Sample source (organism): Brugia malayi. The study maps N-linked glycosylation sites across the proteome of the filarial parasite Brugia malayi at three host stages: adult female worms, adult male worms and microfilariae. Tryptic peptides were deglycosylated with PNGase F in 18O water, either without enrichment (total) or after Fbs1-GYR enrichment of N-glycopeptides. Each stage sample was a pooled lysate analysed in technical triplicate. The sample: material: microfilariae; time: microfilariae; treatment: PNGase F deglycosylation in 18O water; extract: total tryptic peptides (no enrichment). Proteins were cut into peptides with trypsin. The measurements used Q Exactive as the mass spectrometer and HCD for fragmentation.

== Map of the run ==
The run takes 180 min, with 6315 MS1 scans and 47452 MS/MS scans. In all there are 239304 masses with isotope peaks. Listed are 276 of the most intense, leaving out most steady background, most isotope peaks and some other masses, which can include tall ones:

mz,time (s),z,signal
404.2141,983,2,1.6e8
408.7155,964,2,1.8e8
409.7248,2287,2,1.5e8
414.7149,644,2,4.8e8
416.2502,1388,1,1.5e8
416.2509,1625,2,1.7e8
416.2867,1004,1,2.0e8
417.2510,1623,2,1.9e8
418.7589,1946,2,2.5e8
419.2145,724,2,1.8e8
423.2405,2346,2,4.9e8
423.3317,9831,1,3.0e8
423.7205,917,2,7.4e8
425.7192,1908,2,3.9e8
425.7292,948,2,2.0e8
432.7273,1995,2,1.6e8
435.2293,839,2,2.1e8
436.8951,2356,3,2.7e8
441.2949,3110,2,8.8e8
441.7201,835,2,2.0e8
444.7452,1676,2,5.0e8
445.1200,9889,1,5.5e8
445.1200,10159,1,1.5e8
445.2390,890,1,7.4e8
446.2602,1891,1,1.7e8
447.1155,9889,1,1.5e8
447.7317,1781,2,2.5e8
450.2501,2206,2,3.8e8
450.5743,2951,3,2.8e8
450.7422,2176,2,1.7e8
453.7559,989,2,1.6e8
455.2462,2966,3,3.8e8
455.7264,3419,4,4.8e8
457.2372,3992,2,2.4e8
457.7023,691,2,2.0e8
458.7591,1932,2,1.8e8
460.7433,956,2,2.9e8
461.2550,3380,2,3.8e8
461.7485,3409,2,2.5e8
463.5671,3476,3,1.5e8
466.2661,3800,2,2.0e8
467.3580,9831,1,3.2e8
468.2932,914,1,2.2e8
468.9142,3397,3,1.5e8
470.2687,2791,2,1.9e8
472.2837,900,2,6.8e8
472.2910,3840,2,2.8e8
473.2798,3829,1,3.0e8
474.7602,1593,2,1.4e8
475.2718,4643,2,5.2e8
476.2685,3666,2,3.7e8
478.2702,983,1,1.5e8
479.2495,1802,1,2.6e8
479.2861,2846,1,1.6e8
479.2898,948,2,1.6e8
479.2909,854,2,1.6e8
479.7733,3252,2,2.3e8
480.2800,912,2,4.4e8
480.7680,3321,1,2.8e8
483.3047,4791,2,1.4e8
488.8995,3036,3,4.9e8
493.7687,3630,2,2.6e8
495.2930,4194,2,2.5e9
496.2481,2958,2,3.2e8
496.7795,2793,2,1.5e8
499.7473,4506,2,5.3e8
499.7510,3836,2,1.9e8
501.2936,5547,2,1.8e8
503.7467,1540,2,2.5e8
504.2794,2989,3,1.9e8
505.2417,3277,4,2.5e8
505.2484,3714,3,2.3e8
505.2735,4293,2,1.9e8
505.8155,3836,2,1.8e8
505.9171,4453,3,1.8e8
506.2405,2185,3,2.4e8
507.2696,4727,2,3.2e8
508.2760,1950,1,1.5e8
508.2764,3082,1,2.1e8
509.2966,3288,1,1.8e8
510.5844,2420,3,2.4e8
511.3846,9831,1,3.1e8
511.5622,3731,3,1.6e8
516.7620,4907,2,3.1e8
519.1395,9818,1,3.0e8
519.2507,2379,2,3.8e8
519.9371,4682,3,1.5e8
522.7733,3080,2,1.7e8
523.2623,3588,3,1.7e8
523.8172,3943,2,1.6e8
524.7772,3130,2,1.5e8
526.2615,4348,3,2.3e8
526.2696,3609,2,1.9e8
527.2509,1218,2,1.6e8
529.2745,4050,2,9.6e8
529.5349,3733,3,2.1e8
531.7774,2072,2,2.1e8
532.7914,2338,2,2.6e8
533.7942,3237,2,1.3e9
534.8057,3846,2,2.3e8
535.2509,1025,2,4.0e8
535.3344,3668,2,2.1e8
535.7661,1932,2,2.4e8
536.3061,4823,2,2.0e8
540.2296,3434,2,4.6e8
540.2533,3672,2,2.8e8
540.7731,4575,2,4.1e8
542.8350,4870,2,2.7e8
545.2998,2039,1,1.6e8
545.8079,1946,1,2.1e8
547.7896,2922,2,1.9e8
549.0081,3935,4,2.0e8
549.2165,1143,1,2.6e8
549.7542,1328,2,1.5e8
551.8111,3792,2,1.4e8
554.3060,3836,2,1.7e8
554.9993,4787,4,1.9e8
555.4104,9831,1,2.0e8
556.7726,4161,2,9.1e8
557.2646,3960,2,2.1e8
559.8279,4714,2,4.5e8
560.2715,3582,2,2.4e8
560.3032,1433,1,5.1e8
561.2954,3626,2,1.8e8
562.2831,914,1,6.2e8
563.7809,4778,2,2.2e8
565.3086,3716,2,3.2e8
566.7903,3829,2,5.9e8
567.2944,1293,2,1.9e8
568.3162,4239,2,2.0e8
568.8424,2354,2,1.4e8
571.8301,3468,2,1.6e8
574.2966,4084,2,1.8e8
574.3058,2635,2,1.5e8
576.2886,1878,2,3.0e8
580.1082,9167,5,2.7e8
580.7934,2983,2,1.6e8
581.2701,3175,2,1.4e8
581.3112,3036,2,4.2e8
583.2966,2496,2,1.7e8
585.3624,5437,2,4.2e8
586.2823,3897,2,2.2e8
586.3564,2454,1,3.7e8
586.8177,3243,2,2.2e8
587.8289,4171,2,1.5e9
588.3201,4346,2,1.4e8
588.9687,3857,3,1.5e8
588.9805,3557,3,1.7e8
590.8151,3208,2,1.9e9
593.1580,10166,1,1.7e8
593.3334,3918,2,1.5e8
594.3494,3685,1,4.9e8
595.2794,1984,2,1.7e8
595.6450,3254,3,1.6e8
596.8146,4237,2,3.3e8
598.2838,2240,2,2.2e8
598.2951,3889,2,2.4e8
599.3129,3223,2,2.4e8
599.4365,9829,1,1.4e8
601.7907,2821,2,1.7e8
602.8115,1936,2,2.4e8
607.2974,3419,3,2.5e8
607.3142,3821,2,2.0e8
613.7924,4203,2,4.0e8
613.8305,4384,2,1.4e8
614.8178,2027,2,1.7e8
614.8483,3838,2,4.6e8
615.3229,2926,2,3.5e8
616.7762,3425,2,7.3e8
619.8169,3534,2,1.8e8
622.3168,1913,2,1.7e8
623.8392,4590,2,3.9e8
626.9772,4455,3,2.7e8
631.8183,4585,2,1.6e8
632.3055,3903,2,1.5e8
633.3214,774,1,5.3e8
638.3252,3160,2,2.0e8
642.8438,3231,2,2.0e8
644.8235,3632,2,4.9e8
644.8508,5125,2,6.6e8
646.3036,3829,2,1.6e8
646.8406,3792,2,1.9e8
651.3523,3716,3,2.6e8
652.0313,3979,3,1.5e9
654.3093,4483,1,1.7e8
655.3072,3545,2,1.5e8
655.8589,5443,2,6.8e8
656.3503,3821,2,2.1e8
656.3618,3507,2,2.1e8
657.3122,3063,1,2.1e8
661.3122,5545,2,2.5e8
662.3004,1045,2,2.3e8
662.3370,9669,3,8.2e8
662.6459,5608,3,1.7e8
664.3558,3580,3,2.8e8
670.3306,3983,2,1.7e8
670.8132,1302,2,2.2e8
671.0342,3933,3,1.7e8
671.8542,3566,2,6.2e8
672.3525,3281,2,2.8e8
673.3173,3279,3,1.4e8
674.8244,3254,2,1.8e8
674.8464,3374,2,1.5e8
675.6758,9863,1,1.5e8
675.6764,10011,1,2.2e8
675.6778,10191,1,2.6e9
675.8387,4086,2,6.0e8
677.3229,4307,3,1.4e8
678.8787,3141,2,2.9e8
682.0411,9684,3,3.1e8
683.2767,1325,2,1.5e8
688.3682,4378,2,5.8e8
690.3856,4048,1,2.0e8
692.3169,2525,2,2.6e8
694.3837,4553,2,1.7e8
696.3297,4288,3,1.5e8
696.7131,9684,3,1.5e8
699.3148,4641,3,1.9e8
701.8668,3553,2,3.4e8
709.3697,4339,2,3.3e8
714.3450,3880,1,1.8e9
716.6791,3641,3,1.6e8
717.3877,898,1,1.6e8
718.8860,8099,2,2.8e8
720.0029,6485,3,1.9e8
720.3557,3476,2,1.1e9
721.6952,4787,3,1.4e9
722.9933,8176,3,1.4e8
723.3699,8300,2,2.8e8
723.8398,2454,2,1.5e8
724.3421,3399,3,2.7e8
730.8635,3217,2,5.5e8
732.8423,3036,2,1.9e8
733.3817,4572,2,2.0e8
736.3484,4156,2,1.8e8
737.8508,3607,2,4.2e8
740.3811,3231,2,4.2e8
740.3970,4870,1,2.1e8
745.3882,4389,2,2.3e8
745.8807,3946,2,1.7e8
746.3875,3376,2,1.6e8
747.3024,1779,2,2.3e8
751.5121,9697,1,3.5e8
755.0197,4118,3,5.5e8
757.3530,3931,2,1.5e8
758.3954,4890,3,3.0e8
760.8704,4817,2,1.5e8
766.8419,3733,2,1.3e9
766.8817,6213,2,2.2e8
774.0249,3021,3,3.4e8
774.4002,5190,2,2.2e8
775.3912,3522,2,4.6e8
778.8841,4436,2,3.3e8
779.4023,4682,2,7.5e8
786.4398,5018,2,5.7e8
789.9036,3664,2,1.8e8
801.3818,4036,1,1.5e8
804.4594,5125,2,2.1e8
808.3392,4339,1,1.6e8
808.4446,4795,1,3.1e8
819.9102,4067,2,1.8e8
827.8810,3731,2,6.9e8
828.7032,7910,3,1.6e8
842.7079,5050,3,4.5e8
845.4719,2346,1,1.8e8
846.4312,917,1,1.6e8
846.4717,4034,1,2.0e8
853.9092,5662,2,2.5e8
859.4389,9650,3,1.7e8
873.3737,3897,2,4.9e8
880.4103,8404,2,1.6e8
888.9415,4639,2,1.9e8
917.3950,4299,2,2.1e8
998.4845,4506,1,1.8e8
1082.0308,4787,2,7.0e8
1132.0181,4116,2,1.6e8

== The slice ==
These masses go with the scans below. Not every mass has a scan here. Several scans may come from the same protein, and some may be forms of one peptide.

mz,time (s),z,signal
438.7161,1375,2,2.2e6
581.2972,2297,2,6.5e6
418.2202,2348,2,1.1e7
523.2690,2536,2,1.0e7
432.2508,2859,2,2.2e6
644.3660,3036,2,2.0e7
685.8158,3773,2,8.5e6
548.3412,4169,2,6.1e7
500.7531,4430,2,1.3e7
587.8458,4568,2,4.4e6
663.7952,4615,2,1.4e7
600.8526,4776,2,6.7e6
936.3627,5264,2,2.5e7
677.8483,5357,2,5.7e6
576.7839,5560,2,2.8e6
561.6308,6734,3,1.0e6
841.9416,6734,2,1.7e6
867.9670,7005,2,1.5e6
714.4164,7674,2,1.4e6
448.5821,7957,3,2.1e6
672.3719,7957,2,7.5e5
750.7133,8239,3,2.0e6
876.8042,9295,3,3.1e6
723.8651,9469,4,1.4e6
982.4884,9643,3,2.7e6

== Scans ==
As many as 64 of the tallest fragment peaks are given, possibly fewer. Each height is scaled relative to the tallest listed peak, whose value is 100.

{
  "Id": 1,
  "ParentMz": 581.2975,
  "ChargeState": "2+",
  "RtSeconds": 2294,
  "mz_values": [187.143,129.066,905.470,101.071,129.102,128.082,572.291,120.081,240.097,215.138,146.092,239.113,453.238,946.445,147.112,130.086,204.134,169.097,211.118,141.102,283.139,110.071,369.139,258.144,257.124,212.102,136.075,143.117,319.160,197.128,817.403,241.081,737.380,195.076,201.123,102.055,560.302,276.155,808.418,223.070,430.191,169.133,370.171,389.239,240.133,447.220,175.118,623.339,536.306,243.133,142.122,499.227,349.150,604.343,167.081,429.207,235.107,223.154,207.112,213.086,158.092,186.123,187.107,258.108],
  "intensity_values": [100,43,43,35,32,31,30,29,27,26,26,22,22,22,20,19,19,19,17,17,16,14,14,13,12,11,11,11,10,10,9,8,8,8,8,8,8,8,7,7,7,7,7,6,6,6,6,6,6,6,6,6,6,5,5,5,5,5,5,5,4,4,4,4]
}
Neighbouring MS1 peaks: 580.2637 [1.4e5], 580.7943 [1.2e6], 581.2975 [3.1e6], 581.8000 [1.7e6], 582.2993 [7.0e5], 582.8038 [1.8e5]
Interpretation: QQPANSFLEK [99%]
Source protein: Proteasome subunit alpha type-6 (Bm13674, A0A0H5S2H9)
Fragment ions: 905.470 y8; 101.071 a1; 129.102 y1-18; 572.291 p-18(2+); 120.081 F immonium; 240.097 b2-17; 239.113 b2-18; 453.238 y8(2+); 147.112 y1; 130.086 y1-17; 283.139 internal-PAN; 258.144 y2-18; 257.124 b2; 737.380 y6; 102.055 E immonium; 276.155 y2; 808.418 y7; 370.171 internal-PANS; 389.239 y3; 623.339 y5; 536.306 y4; 349.150 internal-NSF

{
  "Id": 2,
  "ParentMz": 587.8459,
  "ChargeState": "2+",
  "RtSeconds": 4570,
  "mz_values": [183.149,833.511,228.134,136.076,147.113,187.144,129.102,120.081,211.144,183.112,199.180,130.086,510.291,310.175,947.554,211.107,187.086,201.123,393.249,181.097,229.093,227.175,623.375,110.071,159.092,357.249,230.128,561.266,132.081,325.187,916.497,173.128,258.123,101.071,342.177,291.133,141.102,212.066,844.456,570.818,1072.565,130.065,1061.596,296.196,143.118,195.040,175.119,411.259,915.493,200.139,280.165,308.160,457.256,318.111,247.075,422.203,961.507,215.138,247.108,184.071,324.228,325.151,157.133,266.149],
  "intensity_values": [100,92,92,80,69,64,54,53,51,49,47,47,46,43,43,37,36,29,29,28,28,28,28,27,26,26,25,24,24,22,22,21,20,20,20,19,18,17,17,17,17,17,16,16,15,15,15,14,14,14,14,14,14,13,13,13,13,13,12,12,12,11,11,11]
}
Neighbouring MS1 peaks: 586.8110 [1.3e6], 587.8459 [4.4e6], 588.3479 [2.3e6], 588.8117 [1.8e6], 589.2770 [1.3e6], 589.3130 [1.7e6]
Interpretation: INNPIISLYK [99%]
Source protein: Hypoxia up-regulated protein 1 (Bm5992, A0A0H5SB56)
Fragment ions: 833.511 y7; 228.134 b2; 136.076 Y immonium; 147.113 y1; 129.102 y1-18; 130.086 y1-17; 510.291 y4; 310.175 y2; 947.554 y8; 211.107 b2-17; 623.375 y5; 325.187 internal-NPI; 342.177 b3; 1061.596 y9; 411.259 internal-PIIS; 200.139 a2; 422.203 b4-17; 324.228 internal-PII; 325.151 b3-17

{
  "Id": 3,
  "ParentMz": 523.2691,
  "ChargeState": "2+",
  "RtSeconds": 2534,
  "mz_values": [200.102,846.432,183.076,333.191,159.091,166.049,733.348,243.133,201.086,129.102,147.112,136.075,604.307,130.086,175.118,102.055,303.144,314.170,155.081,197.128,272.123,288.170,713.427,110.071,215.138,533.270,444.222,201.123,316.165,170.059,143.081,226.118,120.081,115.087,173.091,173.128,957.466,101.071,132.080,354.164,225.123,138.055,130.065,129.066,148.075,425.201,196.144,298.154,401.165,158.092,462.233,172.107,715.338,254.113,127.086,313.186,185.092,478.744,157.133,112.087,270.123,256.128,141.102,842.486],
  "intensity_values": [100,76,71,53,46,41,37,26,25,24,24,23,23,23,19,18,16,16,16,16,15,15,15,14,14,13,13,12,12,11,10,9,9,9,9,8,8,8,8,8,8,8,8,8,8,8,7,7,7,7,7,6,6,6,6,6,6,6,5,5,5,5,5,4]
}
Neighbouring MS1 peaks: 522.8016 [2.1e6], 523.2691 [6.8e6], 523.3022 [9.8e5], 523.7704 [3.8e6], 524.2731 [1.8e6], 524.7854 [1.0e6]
Interpretation: AQIEAAEWK [99%]
Source protein: Proteasome subunit alpha type-6 (Bm13674, A0A0H5S2H9)
Fragment ions: 200.102 b2; 846.432 y7; 183.076 b2-17; 333.191 y2; 159.091 W immonium; 733.348 y6; 243.133 internal-IE; 201.086 internal-EA; 129.102 y1-18; 147.112 y1; 604.307 y5; 130.086 y1-17; 102.055 E immonium; 314.170 internal-IEA; 272.123 internal-EAA; 215.138 internal-IE-28; 533.270 y4; 444.222 y3-18; 316.165 y2-17; 143.081 internal-AA; 115.087 internal-AA-28; 173.091 internal-EA-28; 957.466 y8-17; 101.071 Q immonium; 225.123 internal-IE-18; 425.201 b4-17; 401.165 internal-EAAE; 462.233 y3; 172.107 a2; 715.338 y6-18; 254.113 internal-EAA-18; 313.186 b3; 478.744 y8-18(2+)

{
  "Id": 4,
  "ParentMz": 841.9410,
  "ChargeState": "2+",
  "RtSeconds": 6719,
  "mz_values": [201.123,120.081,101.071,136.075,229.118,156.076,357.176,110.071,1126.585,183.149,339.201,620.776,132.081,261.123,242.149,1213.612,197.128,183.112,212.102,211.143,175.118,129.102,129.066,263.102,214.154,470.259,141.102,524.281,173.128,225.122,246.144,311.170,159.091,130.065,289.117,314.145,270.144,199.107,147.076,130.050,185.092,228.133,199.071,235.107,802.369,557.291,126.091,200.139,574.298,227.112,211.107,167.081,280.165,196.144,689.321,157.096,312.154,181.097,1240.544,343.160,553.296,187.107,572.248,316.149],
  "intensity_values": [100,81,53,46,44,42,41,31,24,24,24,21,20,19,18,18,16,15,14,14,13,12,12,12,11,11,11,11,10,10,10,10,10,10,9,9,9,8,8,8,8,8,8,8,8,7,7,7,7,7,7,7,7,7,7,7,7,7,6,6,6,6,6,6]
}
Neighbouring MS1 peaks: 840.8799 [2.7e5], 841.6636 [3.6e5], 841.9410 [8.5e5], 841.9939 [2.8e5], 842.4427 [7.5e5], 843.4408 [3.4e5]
Interpretation: DLQISPIQVDFISAH [99%]
Source protein: Hypoxia up-regulated protein 1 (Bm5992, A0A0H5SB56)
Fragment ions: 201.123 a2; 120.081 F immonium; 101.071 Q immonium; 229.118 b2; 156.076 y1; 357.176 b3; 110.071 H immonium; 1126.585 y10; 183.149 internal-PI-28; 339.201 internal-PIQ; 242.149 internal-LQ; 1213.612 y11; 211.143 internal-PI; 263.102 internal-DF; 214.154 internal-LQ-28; 470.259 b4; 314.145 y3; 185.092 internal-SP; 228.133 internal-QV; 235.107 internal-DF-28; 557.291 b5; 200.139 internal-QV-28; 574.298 y5; 227.112 y2; 211.107 b2-18; 167.081 internal-SP-18; 689.321 y6; 157.096 internal-SP-28; 343.160 internal-QVD; 553.296 internal-PIQVD

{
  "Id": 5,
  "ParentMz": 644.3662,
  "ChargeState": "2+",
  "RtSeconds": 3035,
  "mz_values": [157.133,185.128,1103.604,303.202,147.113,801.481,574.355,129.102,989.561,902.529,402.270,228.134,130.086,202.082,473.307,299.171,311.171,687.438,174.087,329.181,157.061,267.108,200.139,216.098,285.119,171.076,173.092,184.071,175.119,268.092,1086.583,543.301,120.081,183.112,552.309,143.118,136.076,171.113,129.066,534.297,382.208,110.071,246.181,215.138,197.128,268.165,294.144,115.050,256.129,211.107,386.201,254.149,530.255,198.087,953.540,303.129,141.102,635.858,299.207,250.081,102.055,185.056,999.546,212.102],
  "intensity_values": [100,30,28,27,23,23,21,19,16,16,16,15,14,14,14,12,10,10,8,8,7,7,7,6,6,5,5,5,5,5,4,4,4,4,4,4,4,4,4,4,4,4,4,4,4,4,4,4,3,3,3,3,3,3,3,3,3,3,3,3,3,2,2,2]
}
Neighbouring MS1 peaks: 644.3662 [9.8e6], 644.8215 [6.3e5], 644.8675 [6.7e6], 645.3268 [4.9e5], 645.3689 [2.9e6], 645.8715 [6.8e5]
Interpretation: AINSTNLTAVGVK [99%]
Source protein: Proteasome subunit alpha type-6 (Bm13674, A0A0H5S2H9)
Fragment ions: 157.133 a2; 185.128 b2; 1103.604 y11; 303.202 y3; 147.113 y1; 801.481 y8; 574.355 y6; 129.102 y1-18; 989.561 y10; 902.529 y9; 402.270 y4; 228.134 internal-IN; 130.086 y1-17; 202.082 internal-NS; 473.307 y5; 299.171 b3; 311.171 internal-TNL-18; 687.438 y7; 174.087 internal-NS-28; 329.181 internal-TNL; 200.139 internal-IN-28; 216.098 internal-TN; 285.119 internal-NST-18; 173.092 internal-TA; 184.071 internal-NS-18; 1086.583 y11-17; 543.301 y11-18(2+); 552.309 y11(2+); 143.118 internal-AV-28; 171.113 internal-AV; 246.181 y2; 215.138 internal-LT; 197.128 internal-LT-18; 386.201 b4; 198.087 internal-TN-18; 303.129 internal-NST; 635.858 p-17(2+)

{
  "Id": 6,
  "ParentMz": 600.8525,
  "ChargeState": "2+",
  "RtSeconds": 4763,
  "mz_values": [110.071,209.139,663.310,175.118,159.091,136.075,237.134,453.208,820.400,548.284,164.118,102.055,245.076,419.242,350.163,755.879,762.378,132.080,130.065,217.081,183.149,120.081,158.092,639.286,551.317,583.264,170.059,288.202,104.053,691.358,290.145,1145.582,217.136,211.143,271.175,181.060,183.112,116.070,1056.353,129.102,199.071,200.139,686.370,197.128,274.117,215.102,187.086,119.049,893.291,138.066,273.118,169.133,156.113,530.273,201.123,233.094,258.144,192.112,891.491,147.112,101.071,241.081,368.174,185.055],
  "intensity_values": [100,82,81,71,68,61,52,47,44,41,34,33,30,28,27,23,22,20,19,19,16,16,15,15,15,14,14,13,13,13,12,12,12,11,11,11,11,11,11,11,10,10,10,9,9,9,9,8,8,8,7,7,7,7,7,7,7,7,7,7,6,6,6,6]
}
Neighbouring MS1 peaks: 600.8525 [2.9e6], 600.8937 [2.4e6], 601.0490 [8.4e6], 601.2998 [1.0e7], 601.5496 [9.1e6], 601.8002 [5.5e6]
Interpretation: VPLIQEFVQK [90%]
Source protein: Hypoxia up-regulated protein 1 (Bm5992, A0A0H5SB56)
Fragment ions: 102.055 E immonium; 120.081 F immonium; 551.317 y9(2+); 129.102 y1-18; 197.128 b2; 169.133 a2; 258.144 y2-17; 891.491 y7; 147.112 y1; 101.071 Q immonium

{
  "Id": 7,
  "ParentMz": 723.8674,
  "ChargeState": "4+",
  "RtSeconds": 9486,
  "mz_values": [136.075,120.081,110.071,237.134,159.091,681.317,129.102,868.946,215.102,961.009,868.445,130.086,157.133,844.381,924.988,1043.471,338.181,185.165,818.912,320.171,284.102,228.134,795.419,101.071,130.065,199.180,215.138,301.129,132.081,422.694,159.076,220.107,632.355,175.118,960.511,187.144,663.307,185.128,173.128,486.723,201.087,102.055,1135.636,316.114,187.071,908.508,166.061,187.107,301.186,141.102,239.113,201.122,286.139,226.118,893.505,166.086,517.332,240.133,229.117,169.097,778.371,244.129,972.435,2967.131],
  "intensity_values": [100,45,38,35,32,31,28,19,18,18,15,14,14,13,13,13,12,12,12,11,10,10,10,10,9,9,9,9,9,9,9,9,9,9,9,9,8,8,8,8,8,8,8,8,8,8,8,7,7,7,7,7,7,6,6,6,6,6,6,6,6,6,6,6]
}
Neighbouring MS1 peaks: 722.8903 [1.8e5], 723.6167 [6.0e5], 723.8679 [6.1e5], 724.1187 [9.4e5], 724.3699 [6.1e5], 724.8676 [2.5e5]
Interpretation: none found

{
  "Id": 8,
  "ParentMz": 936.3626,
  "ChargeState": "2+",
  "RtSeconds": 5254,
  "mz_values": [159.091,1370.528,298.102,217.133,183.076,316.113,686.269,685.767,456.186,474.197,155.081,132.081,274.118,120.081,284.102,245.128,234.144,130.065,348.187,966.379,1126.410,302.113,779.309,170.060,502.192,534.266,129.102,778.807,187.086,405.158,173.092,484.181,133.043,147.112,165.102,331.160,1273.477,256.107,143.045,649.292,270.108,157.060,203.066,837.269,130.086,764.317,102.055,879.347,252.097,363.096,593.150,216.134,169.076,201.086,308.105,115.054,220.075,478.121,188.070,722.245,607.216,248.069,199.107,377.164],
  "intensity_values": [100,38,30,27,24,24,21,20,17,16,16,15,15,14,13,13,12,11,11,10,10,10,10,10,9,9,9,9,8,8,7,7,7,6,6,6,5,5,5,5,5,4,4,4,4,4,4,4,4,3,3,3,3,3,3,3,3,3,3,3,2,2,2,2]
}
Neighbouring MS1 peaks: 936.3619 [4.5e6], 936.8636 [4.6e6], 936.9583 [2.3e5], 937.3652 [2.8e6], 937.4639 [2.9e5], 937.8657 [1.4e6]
Interpretation: unidentified

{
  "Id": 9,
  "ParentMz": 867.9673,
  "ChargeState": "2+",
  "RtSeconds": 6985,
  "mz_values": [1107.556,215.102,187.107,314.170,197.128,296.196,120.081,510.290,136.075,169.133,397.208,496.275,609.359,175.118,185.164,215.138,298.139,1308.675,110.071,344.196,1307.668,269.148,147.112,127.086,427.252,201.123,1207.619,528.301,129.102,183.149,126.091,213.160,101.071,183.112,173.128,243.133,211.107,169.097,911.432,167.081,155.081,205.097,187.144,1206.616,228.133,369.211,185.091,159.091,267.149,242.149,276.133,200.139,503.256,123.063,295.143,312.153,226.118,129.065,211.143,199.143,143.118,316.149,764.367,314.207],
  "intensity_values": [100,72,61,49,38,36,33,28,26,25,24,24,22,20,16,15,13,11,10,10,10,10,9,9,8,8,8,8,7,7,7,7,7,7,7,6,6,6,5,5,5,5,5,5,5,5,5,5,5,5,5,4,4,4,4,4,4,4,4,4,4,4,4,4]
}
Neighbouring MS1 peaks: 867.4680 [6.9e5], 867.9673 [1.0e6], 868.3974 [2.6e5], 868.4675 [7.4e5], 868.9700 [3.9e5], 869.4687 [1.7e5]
Interpretation: DVVITVPVFFNQAER with an M+1 precursor [99%]
Source protein: Hypoxia up-regulated protein 1 (Bm5992, A0A0H5SB56)
Fragment ions: 1107.556 y9; 215.102 b2; 187.107 a2; 314.170 b3; 197.128 internal-VP; 296.196 internal-VPV; 120.081 F immonium; 510.290 b5-18; 169.133 internal-VP-28; 609.359 b6-18; 175.118 y1; 185.164 internal-VI-28; 215.138 internal-IT; 1308.675 y11 13C; 344.196 internal-PVF; 1307.668 y11; 427.252 b4; 201.123 internal-TV; 1207.619 y10 13C; 528.301 b5; 213.160 internal-VI; 101.071 Q immonium; 183.112 internal-TV-18; 173.128 internal-TV-28; 911.432 y7; 187.144 internal-IT-28; 1206.616 y10; 267.149 internal-FF-28; 503.256 y4; 295.143 internal-FF; 199.143 internal-VV; 764.367 y6; 314.207 internal-VIT

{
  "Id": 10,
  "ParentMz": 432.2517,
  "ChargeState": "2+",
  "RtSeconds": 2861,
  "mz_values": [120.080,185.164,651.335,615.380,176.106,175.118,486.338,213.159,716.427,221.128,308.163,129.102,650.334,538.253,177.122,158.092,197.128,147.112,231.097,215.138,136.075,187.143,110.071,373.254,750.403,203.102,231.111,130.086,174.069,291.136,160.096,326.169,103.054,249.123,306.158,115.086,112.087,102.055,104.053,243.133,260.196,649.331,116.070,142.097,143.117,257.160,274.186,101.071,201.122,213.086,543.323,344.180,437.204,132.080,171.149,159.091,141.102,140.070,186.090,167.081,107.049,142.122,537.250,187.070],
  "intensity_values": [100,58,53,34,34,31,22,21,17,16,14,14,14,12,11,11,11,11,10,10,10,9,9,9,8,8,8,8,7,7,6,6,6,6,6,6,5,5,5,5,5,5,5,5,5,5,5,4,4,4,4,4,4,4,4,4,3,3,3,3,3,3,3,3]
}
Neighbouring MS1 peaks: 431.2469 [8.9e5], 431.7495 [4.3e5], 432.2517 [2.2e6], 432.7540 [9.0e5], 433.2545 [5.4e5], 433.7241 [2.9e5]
Interpretation: FTELVVR [98%]
Source protein: Bm2493 (bma-erp-44.2, A0A0H5S5E5)
Fragment ions: 120.080 F immonium; 615.380 y5; 175.118 y1; 486.338 y4; 716.427 y6; 221.128 a2; 158.092 y1-17; 373.254 y3; 231.111 b2-18; 326.169 internal-TEL-18; 249.123 b2; 112.087 R-17 immonium; 102.055 E immonium; 257.160 y2-17; 274.186 y2; 344.180 internal-TEL

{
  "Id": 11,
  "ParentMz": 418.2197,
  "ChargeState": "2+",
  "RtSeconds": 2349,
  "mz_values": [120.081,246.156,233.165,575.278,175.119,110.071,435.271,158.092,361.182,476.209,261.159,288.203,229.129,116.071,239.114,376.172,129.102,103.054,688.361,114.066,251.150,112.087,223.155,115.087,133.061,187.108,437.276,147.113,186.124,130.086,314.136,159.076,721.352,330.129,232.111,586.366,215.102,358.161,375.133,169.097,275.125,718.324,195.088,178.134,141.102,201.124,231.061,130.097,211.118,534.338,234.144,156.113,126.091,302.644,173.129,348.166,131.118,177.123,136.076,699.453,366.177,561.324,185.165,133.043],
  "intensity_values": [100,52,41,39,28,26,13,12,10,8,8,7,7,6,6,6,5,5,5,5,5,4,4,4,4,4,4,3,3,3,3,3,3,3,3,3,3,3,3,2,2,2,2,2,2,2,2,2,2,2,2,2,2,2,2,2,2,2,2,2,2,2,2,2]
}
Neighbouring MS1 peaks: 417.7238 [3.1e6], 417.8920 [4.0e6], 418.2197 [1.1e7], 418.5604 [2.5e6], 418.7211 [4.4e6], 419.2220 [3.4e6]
Interpretation: FIVDDAR [95%]
Source protein: Hypoxia up-regulated protein 1 (Bm5992, A0A0H5SB56)
Fragment ions: 120.081 F immonium; 246.156 y2; 233.165 a2; 575.278 y5; 175.119 y1; 158.092 y1-17; 361.182 y3; 476.209 y4; 261.159 b2; 229.129 y2-17; 688.361 y6; 112.087 R-17 immonium; 187.108 internal-VD-28; 330.129 internal-VDD; 215.102 internal-VD; 231.061 internal-DD
Probably co-isolated: THHLDNVFIR (3+), giving 239.114 b2; 288.203 y2; 376.172 b3; 435.271 y3; 534.338 y4; 718.324 b6

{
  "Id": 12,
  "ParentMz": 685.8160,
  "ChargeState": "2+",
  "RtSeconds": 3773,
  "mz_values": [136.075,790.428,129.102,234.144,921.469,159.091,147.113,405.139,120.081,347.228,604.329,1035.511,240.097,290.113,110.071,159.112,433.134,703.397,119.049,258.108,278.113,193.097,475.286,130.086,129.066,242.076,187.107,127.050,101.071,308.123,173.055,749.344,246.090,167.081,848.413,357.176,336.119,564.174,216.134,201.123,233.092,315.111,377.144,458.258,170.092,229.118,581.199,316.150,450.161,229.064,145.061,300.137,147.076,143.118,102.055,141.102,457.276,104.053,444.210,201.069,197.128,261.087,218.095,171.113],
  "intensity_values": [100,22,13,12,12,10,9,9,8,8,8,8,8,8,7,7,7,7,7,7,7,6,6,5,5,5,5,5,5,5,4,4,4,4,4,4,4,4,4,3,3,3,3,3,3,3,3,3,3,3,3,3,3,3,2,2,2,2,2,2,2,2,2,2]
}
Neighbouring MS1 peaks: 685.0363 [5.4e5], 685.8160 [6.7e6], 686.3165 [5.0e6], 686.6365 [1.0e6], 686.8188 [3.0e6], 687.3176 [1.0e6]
Interpretation: N[Deamidated]GYNMSVEQLSK [98%]
Source protein: Proteasome subunit alpha type-6 (Bm13674, A0A0H5S2H9)
Fragment ions: 136.075 Y immonium; 790.428 y7; 129.102 y1-18; 234.144 y2; 921.469 y8; 147.113 y1; 347.228 y3; 604.329 y5; 1035.511 y9; 240.097 internal-EQ-18; 159.112 internal-SV-28; 433.134 b4-17; 703.397 y6; 258.108 internal-EQ; 278.113 internal-YN; 475.286 y4; 130.086 y1-17; 187.107 internal-SV; 101.071 Q immonium; 308.123 a3; 173.055 b2; 246.090 internal-NM; 357.176 internal-VEQ; 336.119 b3; 564.174 b5-17; 216.134 y2-18; 201.123 internal-LS; 458.258 y4-17; 229.118 internal-VE; 581.199 b5; 316.150 internal-SVE; 450.161 b4; 145.061 a2; 102.055 E immonium; 457.276 y4-18; 104.053 M immonium; 444.210 internal-SVEQ; 218.095 internal-NM-28

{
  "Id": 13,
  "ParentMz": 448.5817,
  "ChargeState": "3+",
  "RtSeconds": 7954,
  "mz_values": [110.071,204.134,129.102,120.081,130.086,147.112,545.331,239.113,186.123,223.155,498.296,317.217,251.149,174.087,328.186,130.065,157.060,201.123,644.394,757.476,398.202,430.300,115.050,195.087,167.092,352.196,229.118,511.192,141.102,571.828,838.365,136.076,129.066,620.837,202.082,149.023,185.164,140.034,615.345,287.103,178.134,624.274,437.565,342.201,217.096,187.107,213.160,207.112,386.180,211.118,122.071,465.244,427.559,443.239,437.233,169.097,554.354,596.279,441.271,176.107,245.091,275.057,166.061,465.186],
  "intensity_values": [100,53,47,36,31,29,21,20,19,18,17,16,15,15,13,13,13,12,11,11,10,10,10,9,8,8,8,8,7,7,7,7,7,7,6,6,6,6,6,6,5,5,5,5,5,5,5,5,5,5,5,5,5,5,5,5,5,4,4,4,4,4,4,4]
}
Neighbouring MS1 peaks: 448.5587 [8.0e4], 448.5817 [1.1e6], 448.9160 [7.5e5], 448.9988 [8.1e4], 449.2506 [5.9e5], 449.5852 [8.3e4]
Interpretation: NSFTHLVDLLGK [99%]
Source protein: Hypoxia up-regulated protein 1 (Bm5992, A0A0H5SB56)
Fragment ions: 110.071 H immonium; 204.134 y2; 129.102 y1-18; 120.081 F immonium; 130.086 y1-17; 147.112 y1; 545.331 y5; 239.113 internal-TH; 186.123 y2-18; 223.155 internal-HL-28; 498.296 y9(2+); 317.217 y3; 251.149 internal-HL; 174.087 a2; 328.186 internal-LVD; 201.123 internal-DL-28; 644.394 y6; 757.476 y7; 430.300 y4; 352.196 internal-THL; 229.118 internal-DL; 571.828 y10(2+); 202.082 b2; 185.164 internal-LV-28; 615.345 y11(2+); 342.201 internal-DLL; 187.107 y2-17; 213.160 internal-LV; 386.180 internal-FTH; 211.118 internal-TH-28; 465.244 internal-HLVD; 441.271 internal-LVDL

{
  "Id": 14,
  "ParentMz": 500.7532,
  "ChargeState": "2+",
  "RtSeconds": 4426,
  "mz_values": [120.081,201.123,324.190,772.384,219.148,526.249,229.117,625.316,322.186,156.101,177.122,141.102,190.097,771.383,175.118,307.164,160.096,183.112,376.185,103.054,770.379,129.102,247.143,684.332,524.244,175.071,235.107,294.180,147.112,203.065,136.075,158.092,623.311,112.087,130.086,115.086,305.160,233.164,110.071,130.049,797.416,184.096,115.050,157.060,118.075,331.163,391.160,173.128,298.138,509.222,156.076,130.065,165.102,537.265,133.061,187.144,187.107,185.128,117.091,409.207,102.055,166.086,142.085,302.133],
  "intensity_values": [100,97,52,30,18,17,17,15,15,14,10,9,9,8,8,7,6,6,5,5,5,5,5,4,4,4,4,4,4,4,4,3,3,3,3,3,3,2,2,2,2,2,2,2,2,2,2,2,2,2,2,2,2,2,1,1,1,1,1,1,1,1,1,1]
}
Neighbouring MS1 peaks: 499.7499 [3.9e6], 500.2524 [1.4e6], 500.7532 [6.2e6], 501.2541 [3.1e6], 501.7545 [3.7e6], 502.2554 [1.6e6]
Interpretation: DIFVSDFR with an M+2 precursor [70%]; else anything else [30%]
Source protein: Hypoxia up-regulated protein 1 (Bm5992, A0A0H5SB56), if the peptide is right
Fragment ions: 120.081 F immonium; 201.123 a2; 772.384 y6 13C2; 219.148 internal-FV-28; 229.117 b2; 322.186 y2; 771.383 y6 13C; 175.118 y1; 376.185 b3; 770.379 y6; 247.143 internal-FV; 524.244 y4; 175.071 internal-SD-28; 203.065 internal-SD; 158.092 y1-17; 623.311 y5; 112.087 R-17 immonium; 305.160 y2-17; 187.107 internal-VS; 302.133 internal-VSD

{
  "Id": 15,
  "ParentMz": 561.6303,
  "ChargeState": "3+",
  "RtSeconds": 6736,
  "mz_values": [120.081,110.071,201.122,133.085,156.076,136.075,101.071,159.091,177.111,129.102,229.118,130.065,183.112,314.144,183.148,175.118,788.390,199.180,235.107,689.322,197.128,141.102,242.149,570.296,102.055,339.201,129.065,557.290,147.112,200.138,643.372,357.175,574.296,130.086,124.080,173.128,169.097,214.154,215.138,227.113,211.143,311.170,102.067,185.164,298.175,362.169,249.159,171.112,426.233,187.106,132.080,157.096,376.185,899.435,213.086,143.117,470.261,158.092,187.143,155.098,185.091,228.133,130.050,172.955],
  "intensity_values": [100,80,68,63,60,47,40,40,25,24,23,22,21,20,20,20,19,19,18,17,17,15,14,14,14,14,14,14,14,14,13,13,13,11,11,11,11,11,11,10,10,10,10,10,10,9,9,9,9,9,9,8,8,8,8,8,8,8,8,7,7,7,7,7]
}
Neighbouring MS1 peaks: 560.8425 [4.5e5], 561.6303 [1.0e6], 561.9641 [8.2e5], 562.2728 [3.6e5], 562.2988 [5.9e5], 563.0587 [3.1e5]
The same neutral mass as scan 4, in a different charge state and at about the same time. The peaks in common include scan 4's b3, b4, b5, y1, y2, y3, y5 and y6.
Interpretation: DLQISPIQVDFISAH [99%]
Source protein: Hypoxia up-regulated protein 1 (Bm5992, A0A0H5SB56)
Fragment ions: 120.081 F immonium; 110.071 H immonium; 201.122 a2; 156.076 y1; 101.071 Q immonium; 229.118 b2; 314.144 y3; 788.390 y7; 689.322 y6; 339.201 internal-PIQ; 557.290 b5; 357.175 b3; 574.296 y5; 227.113 y2; 298.175 internal-ISP; 362.169 internal-VDF; 426.233 internal-QISP; 376.185 internal-DFI; 470.261 b4

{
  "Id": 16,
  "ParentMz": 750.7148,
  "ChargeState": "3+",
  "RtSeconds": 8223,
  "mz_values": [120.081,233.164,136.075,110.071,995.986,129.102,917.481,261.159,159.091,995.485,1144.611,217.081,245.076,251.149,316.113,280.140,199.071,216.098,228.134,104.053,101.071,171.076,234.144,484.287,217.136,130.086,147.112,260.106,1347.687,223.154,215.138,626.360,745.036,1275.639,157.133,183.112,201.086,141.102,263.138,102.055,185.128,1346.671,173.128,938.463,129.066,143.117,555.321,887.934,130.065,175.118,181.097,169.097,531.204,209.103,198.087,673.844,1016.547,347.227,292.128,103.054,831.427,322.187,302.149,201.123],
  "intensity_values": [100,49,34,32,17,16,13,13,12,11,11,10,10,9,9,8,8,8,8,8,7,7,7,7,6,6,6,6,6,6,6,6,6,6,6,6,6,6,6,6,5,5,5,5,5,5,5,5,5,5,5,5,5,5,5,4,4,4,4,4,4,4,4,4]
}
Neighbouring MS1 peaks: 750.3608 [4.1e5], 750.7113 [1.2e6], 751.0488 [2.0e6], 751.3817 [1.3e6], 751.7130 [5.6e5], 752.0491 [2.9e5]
Interpretation: FLNTDEAIAMGAVYQAAHLSK [99%]
Source protein: Hypoxia up-regulated protein 1 (Bm5992, A0A0H5SB56)
Fragment ions: 120.081 F immonium; 233.164 a2; 136.075 Y immonium; 110.071 H immonium; 995.986 y19(2+) 13C; 129.102 y1-18; 917.481 y8; 261.159 b2; 995.485 y19(2+); 1144.611 y11; 217.081 internal-TD; 245.076 internal-DE; 251.149 internal-HL; 316.113 internal-DEA; 280.140 internal-AAH; 199.071 internal-TD-18; 216.098 internal-NT; 228.134 internal-LN; 104.053 M immonium; 101.071 Q immonium; 234.144 y2; 484.287 y4; 130.086 y1-17; 147.112 y1; 260.106 internal-AMG; 223.154 internal-HL-28; 626.360 y6; 745.036 p-17(3+); 1275.639 y12; 157.133 internal-AI-28; 183.112 internal-LS-18; 201.086 internal-EA; 263.138 internal-VY; 102.055 E immonium; 185.128 internal-AI; 1346.671 y13; 173.128 internal-LS-28; 938.463 y18(2+); 129.066 internal-GA; 555.321 y5; 887.934 y17(2+); 209.103 internal-AH; 198.087 internal-NT-18; 673.844 y13(2+); 1016.547 y9; 347.227 y3; 292.128 internal-YQ; 322.187 internal-AHL; 201.123 internal-LS

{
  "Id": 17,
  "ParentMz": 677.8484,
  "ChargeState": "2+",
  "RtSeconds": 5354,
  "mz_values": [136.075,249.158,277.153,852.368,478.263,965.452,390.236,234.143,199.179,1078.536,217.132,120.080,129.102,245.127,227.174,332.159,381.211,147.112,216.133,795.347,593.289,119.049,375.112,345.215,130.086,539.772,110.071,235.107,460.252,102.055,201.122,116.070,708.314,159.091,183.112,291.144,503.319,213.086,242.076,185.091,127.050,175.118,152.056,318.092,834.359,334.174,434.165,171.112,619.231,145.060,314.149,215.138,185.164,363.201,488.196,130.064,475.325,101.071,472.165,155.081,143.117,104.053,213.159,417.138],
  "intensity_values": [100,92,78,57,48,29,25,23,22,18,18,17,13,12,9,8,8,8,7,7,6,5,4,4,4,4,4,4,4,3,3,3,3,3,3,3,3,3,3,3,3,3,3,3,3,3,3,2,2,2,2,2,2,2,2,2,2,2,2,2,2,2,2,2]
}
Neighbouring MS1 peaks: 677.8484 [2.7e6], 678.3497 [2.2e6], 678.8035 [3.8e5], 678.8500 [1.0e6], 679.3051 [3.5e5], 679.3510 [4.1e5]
Interpretation: YLLIGSDDPFSK [99%]
Source protein: Bm2843 (Bm2843, A0A0H5RZ49)
Fragment ions: 136.075 Y immonium; 249.158 a2; 277.153 b2; 852.368 y8; 478.263 y4; 965.452 y9; 390.236 b3; 234.143 y2; 199.179 internal-LL-28; 1078.536 y10; 217.132 internal-PF-28; 120.080 F immonium; 129.102 y1-18; 245.127 internal-PF; 227.174 internal-LL; 332.159 internal-PFS; 381.211 y3; 147.112 y1; 216.133 y2-18; 795.347 y7; 593.289 y5; 375.112 internal-GSDD; 130.086 y1-17; 539.772 y10(2+); 235.107 internal-FS; 460.252 y4-18; 708.314 y6; 503.319 b4; 213.086 internal-DP; 185.091 internal-DP-28; 127.050 internal-GS-18; 318.092 internal-SDD; 834.359 y8-18; 171.112 internal-IG; 145.060 internal-GS; 314.149 internal-PFS-18; 363.201 y3-18; 475.325 a4; 143.117 internal-IG-28

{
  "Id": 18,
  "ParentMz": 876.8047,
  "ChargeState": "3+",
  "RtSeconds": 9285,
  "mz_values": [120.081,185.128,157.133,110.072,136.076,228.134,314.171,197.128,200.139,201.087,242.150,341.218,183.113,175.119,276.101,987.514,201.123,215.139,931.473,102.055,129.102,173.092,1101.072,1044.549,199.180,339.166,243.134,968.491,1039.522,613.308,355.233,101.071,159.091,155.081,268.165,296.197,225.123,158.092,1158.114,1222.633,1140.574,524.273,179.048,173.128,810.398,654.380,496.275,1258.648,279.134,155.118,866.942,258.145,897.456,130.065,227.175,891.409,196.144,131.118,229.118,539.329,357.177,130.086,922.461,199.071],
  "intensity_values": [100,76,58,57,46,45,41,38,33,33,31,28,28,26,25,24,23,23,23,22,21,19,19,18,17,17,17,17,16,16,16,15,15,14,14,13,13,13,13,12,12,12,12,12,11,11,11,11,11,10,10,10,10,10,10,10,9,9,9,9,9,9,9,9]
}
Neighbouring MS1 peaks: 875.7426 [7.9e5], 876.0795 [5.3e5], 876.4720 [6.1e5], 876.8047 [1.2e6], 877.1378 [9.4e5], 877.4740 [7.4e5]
Interpretation: IAELNLLQLLNDHTAAGLNYGAFR with an M+1 precursor [98%]
Source protein: Hypoxia up-regulated protein 1 (Bm5992, A0A0H5SB56)
Fragment ions: 120.081 F immonium; 185.128 b2; 157.133 a2; 110.072 H immonium; 136.076 Y immonium; 228.134 internal-LN; 314.171 b3; 200.139 internal-LN-28; 201.087 internal-AE; 242.150 internal-LQ; 341.218 internal-LNL; 175.119 y1; 987.514 y18(2+); 215.139 internal-EL-28; 102.055 E immonium; 173.092 internal-TA; 1101.072 y20(2+); 199.180 internal-LL-28; 339.166 internal-ELN-18; 243.134 internal-EL; 968.491 y9; 1039.522 y10; 613.308 y5; 355.233 internal-LLQ; 101.071 Q immonium; 155.081 internal-TA-18; 225.123 internal-EL-18; 158.092 y1-17; 1140.574 y11; 524.273 b5-17; 810.398 y15(2+); 654.380 b6; 866.942 y16(2+); 897.456 y8; 227.175 internal-LL; 357.177 internal-ELN; 922.461 y17-17(2+)

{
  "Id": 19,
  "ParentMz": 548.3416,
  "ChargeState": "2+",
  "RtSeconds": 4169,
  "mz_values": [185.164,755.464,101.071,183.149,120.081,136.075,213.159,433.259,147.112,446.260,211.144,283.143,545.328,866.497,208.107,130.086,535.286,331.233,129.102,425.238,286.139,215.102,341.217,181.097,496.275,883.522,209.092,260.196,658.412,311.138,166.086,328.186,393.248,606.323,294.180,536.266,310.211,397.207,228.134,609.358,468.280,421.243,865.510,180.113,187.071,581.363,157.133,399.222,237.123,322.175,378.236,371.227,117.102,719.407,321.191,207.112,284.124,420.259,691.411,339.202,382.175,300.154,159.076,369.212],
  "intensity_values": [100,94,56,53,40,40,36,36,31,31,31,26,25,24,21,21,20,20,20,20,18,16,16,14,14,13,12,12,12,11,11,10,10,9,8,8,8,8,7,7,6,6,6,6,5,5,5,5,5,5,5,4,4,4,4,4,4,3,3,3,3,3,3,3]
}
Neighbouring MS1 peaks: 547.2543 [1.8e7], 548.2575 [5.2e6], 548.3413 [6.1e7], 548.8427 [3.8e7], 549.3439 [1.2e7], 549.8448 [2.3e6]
Interpretation: LVQPIVDALK [99%]
Source protein: Hypoxia up-regulated protein 1 (Bm5992, A0A0H5SB56)
Fragment ions: 185.164 a2; 755.464 y7; 101.071 Q immonium; 183.149 internal-PI-28; 213.159 b2; 433.259 y8-18(2+); 147.112 y1; 446.260 y4; 211.144 internal-PI; 545.328 y5; 866.497 y8-17; 130.086 y1-17; 331.233 y3; 129.102 y1-18; 425.238 internal-PIVD; 286.139 internal-VDA; 215.102 internal-VD; 341.217 b3; 496.275 internal-PIVDA; 883.522 y8; 260.196 y2; 658.412 y6; 328.186 internal-IVD; 310.211 internal-PIV; 228.134 internal-VQ; 609.358 internal-PIVDAL; 421.243 b4-17; 865.510 y8-18; 187.071 internal-DA; 399.222 internal-IVDA; 378.236 y7(2+); 420.259 b4-18; 339.202 internal-QPI; 300.154 internal-DAL; 159.076 internal-DA-28

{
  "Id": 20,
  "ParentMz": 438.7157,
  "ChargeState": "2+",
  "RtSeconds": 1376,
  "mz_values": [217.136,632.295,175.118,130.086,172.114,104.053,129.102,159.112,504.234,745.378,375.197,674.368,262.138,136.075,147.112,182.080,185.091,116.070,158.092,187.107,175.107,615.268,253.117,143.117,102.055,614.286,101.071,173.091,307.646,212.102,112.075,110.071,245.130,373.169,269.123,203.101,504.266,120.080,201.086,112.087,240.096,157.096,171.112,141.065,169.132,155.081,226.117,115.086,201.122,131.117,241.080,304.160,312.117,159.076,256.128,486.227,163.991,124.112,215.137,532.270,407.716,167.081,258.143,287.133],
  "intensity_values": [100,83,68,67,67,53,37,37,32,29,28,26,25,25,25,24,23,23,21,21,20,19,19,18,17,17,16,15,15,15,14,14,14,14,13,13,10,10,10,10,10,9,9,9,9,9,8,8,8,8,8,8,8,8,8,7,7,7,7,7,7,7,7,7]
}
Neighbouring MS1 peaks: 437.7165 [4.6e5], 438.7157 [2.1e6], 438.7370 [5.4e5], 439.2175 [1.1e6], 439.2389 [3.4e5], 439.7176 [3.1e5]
Interpretation: MLQEAER [99%]
Source protein: Hypoxia up-regulated protein 1 (Bm5992, A0A0H5SB56)
Fragment ions: 217.136 a2; 632.295 y5; 175.118 y1; 104.053 M immonium; 504.234 y4; 745.378 y6; 375.197 y3; 158.092 y1-17; 615.268 y5-17; 102.055 E immonium; 614.286 y5-18; 101.071 Q immonium; 307.646 y5-18(2+); 245.130 b2; 112.087 R-17 immonium; 304.160 y2; 486.227 y4-18; 287.133 y2-17

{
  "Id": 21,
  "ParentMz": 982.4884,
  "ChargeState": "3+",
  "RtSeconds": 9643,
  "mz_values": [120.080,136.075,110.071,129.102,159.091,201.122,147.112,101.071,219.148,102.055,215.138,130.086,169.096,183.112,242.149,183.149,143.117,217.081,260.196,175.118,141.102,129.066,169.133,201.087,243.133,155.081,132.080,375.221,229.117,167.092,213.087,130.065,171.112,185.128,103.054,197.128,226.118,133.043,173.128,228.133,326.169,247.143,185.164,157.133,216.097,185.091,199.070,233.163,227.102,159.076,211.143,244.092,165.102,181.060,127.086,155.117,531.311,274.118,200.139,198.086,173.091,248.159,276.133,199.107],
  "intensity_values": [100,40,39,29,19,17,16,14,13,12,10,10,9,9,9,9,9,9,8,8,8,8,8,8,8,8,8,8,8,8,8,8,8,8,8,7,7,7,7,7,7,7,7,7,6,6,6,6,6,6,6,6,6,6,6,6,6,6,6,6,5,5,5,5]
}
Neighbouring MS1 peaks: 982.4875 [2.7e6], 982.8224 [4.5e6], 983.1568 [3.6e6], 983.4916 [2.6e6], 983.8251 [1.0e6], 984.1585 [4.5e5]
Interpretation: no peptide assigned

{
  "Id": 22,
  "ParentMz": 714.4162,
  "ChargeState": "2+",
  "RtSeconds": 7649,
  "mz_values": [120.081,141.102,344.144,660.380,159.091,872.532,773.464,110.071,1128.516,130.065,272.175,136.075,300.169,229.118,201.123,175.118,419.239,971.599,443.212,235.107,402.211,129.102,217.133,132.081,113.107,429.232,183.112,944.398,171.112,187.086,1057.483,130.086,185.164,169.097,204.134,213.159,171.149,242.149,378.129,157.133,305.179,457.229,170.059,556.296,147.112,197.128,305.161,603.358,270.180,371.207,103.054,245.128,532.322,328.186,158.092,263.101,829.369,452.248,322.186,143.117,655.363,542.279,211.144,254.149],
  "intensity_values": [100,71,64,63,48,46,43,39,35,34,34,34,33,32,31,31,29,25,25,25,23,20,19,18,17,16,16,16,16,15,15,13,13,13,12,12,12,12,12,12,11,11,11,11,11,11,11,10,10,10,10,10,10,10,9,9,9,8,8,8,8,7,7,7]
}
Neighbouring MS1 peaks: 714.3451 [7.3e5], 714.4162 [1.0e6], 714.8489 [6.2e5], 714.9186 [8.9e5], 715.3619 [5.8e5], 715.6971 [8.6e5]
Interpretation: IDDIVVLGALPFR [99%]
Source protein: Phosphatidylglycerophosphatase and protein-tyrosine phosphatase 1 (Bm3672, A0A0J9XXU9)
Fragment ions: 120.081 F immonium; 344.144 b3; 660.380 y6; 872.532 y8; 773.464 y7; 229.118 b2; 201.123 a2; 175.118 y1; 419.239 y3; 971.599 y9; 443.212 internal-DDIV; 402.211 y3-17; 217.133 internal-PF-28; 429.232 a4; 171.112 internal-LG; 185.164 internal-IV-28; 213.159 internal-IV; 242.149 internal-LGA; 457.229 b4; 556.296 b5; 305.161 y2-17; 603.358 y5; 270.180 internal-VLG; 245.128 internal-PF; 532.322 y4; 328.186 internal-DIV; 158.092 y1-17; 322.186 y2; 143.117 internal-LG-28; 655.363 b6; 211.144 internal-LP

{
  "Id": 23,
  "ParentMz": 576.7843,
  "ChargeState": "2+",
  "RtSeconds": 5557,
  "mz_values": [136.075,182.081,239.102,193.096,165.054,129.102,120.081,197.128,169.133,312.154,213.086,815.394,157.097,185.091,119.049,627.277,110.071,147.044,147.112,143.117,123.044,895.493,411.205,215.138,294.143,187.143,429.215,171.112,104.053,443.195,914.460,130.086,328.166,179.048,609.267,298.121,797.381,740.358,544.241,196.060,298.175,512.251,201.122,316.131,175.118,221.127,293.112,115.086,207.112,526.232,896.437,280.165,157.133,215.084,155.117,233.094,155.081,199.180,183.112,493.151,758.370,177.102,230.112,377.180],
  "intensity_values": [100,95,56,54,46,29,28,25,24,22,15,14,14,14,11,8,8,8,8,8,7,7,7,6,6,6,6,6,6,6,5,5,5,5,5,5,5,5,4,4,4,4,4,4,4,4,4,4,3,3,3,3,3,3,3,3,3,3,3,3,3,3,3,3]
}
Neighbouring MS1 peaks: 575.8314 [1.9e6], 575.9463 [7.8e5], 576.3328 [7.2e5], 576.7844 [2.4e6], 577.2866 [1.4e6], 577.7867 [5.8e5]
Interpretation: DPVMTTLGVGY [99%]
Source protein: Hypoxia up-regulated protein 1 (Bm5992, A0A0H5SB56)
Fragment ions: 136.075 Y immonium; 182.081 y1; 239.102 y2; 129.102 internal-GV-28; 197.128 internal-PV; 169.133 internal-PV-28; 312.154 b3; 213.086 b2; 815.394 b8; 157.097 internal-GV; 185.091 a2; 627.277 b6-18; 143.117 internal-LG-28; 215.138 internal-TL; 294.143 b3-18; 187.143 internal-TL-28; 429.215 internal-PVMT; 171.112 internal-LG; 104.053 M immonium; 443.195 b4; 914.460 b9; 328.166 internal-PVM; 797.381 b8-18; 740.358 b7-18; 544.241 b5; 526.232 b5-18; 215.084 internal-MT-18; 233.094 internal-MT; 758.370 b7; 377.180 y4-18

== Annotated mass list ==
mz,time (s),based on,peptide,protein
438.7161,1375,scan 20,MLQEAER,Hypoxia up-regulated protein 1 (A0A0H5SB56)
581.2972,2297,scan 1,QQPANSFLEK,Proteasome subunit alpha type-6 (A0A0H5S2H9)
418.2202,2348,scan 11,FIVDDAR,Hypoxia up-regulated protein 1 (A0A0H5SB56)
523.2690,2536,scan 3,AQIEAAEWK,Proteasome subunit alpha type-6 (A0A0H5S2H9)
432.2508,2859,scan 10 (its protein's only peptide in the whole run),FTELVVR,bma-erp-44.2 (rests on one peptide)
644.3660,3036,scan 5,AINSTNLTAVGVK,Proteasome subunit alpha type-6 (A0A0H5S2H9)
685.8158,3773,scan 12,N[Deamidated]GYNMSVEQLSK,Proteasome subunit alpha type-6 (A0A0H5S2H9)
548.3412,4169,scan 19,LVQPIVDALK,Hypoxia up-regulated protein 1 (A0A0H5SB56)
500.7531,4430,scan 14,DIFVSDFR with an M+2 precursor (uncertain),"Hypoxia up-regulated protein 1 (A0A0H5SB56), if the peptide is right"
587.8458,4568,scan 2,INNPIISLYK,Hypoxia up-regulated protein 1 (A0A0H5SB56)
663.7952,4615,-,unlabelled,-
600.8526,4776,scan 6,VPLIQEFVQK,Hypoxia up-regulated protein 1 (A0A0H5SB56)
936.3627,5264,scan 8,unlabelled,-
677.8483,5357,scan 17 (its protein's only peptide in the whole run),YLLIGSDDPFSK,Bm2843 (A0A0H5RZ49) (rests on one peptide)
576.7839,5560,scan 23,DPVMTTLGVGY,Hypoxia up-regulated protein 1 (A0A0H5SB56)
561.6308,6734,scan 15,DLQISPIQVDFISAH,Hypoxia up-regulated protein 1 (A0A0H5SB56)
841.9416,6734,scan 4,DLQISPIQVDFISAH,Hypoxia up-regulated protein 1 (A0A0H5SB56)
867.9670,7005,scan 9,DVVITVPVFFNQAER with an M+1 precursor,Hypoxia up-regulated protein 1 (A0A0H5SB56)
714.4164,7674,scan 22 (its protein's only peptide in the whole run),IDDIVVLGALPFR,Phosphatidylglycerophosphatase and protein-tyrosine phosphatase 1 (A0A0J9XXU9) (rests on one peptide)
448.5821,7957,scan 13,NSFTHLVDLLGK,Hypoxia up-regulated protein 1 (A0A0H5SB56)
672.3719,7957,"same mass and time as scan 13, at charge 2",NSFTHLVDLLGK,Hypoxia up-regulated protein 1 (A0A0H5SB56)
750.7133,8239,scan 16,FLNTDEAIAMGAVYQAAHLSK,Hypoxia up-regulated protein 1 (A0A0H5SB56)
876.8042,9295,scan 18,IAELNLLQLLNDHTAAGLNYGAFR with an M+1 precursor,Hypoxia up-regulated protein 1 (A0A0H5SB56)
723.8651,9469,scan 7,unlabelled,-
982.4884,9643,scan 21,unlabelled,-

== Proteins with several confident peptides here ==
- Scans 1, 3, 5 and 12: 4 peptides of Proteasome subunit alpha type-6 (Bm13674, A0A0H5S2H9). These scans cover residues 1085-1097, 1148-1156, 1159-1170 and 1226-1235 of its 1300 residues.
- Scans 2, 4, 6, 9, 11, 13, 15, 16, 18, 19, 20 and 23: 11 peptides of Hypoxia up-regulated protein 1 (Bm5992, A0A0H5SB56). These scans cover residues 153-164, 166-175, 183-189, 228-242, 251-274, 314-324, 365-371, 415-424, 445-454, 464-484 and 495-509 of its 1005 residues. Scan 14 may belong here too.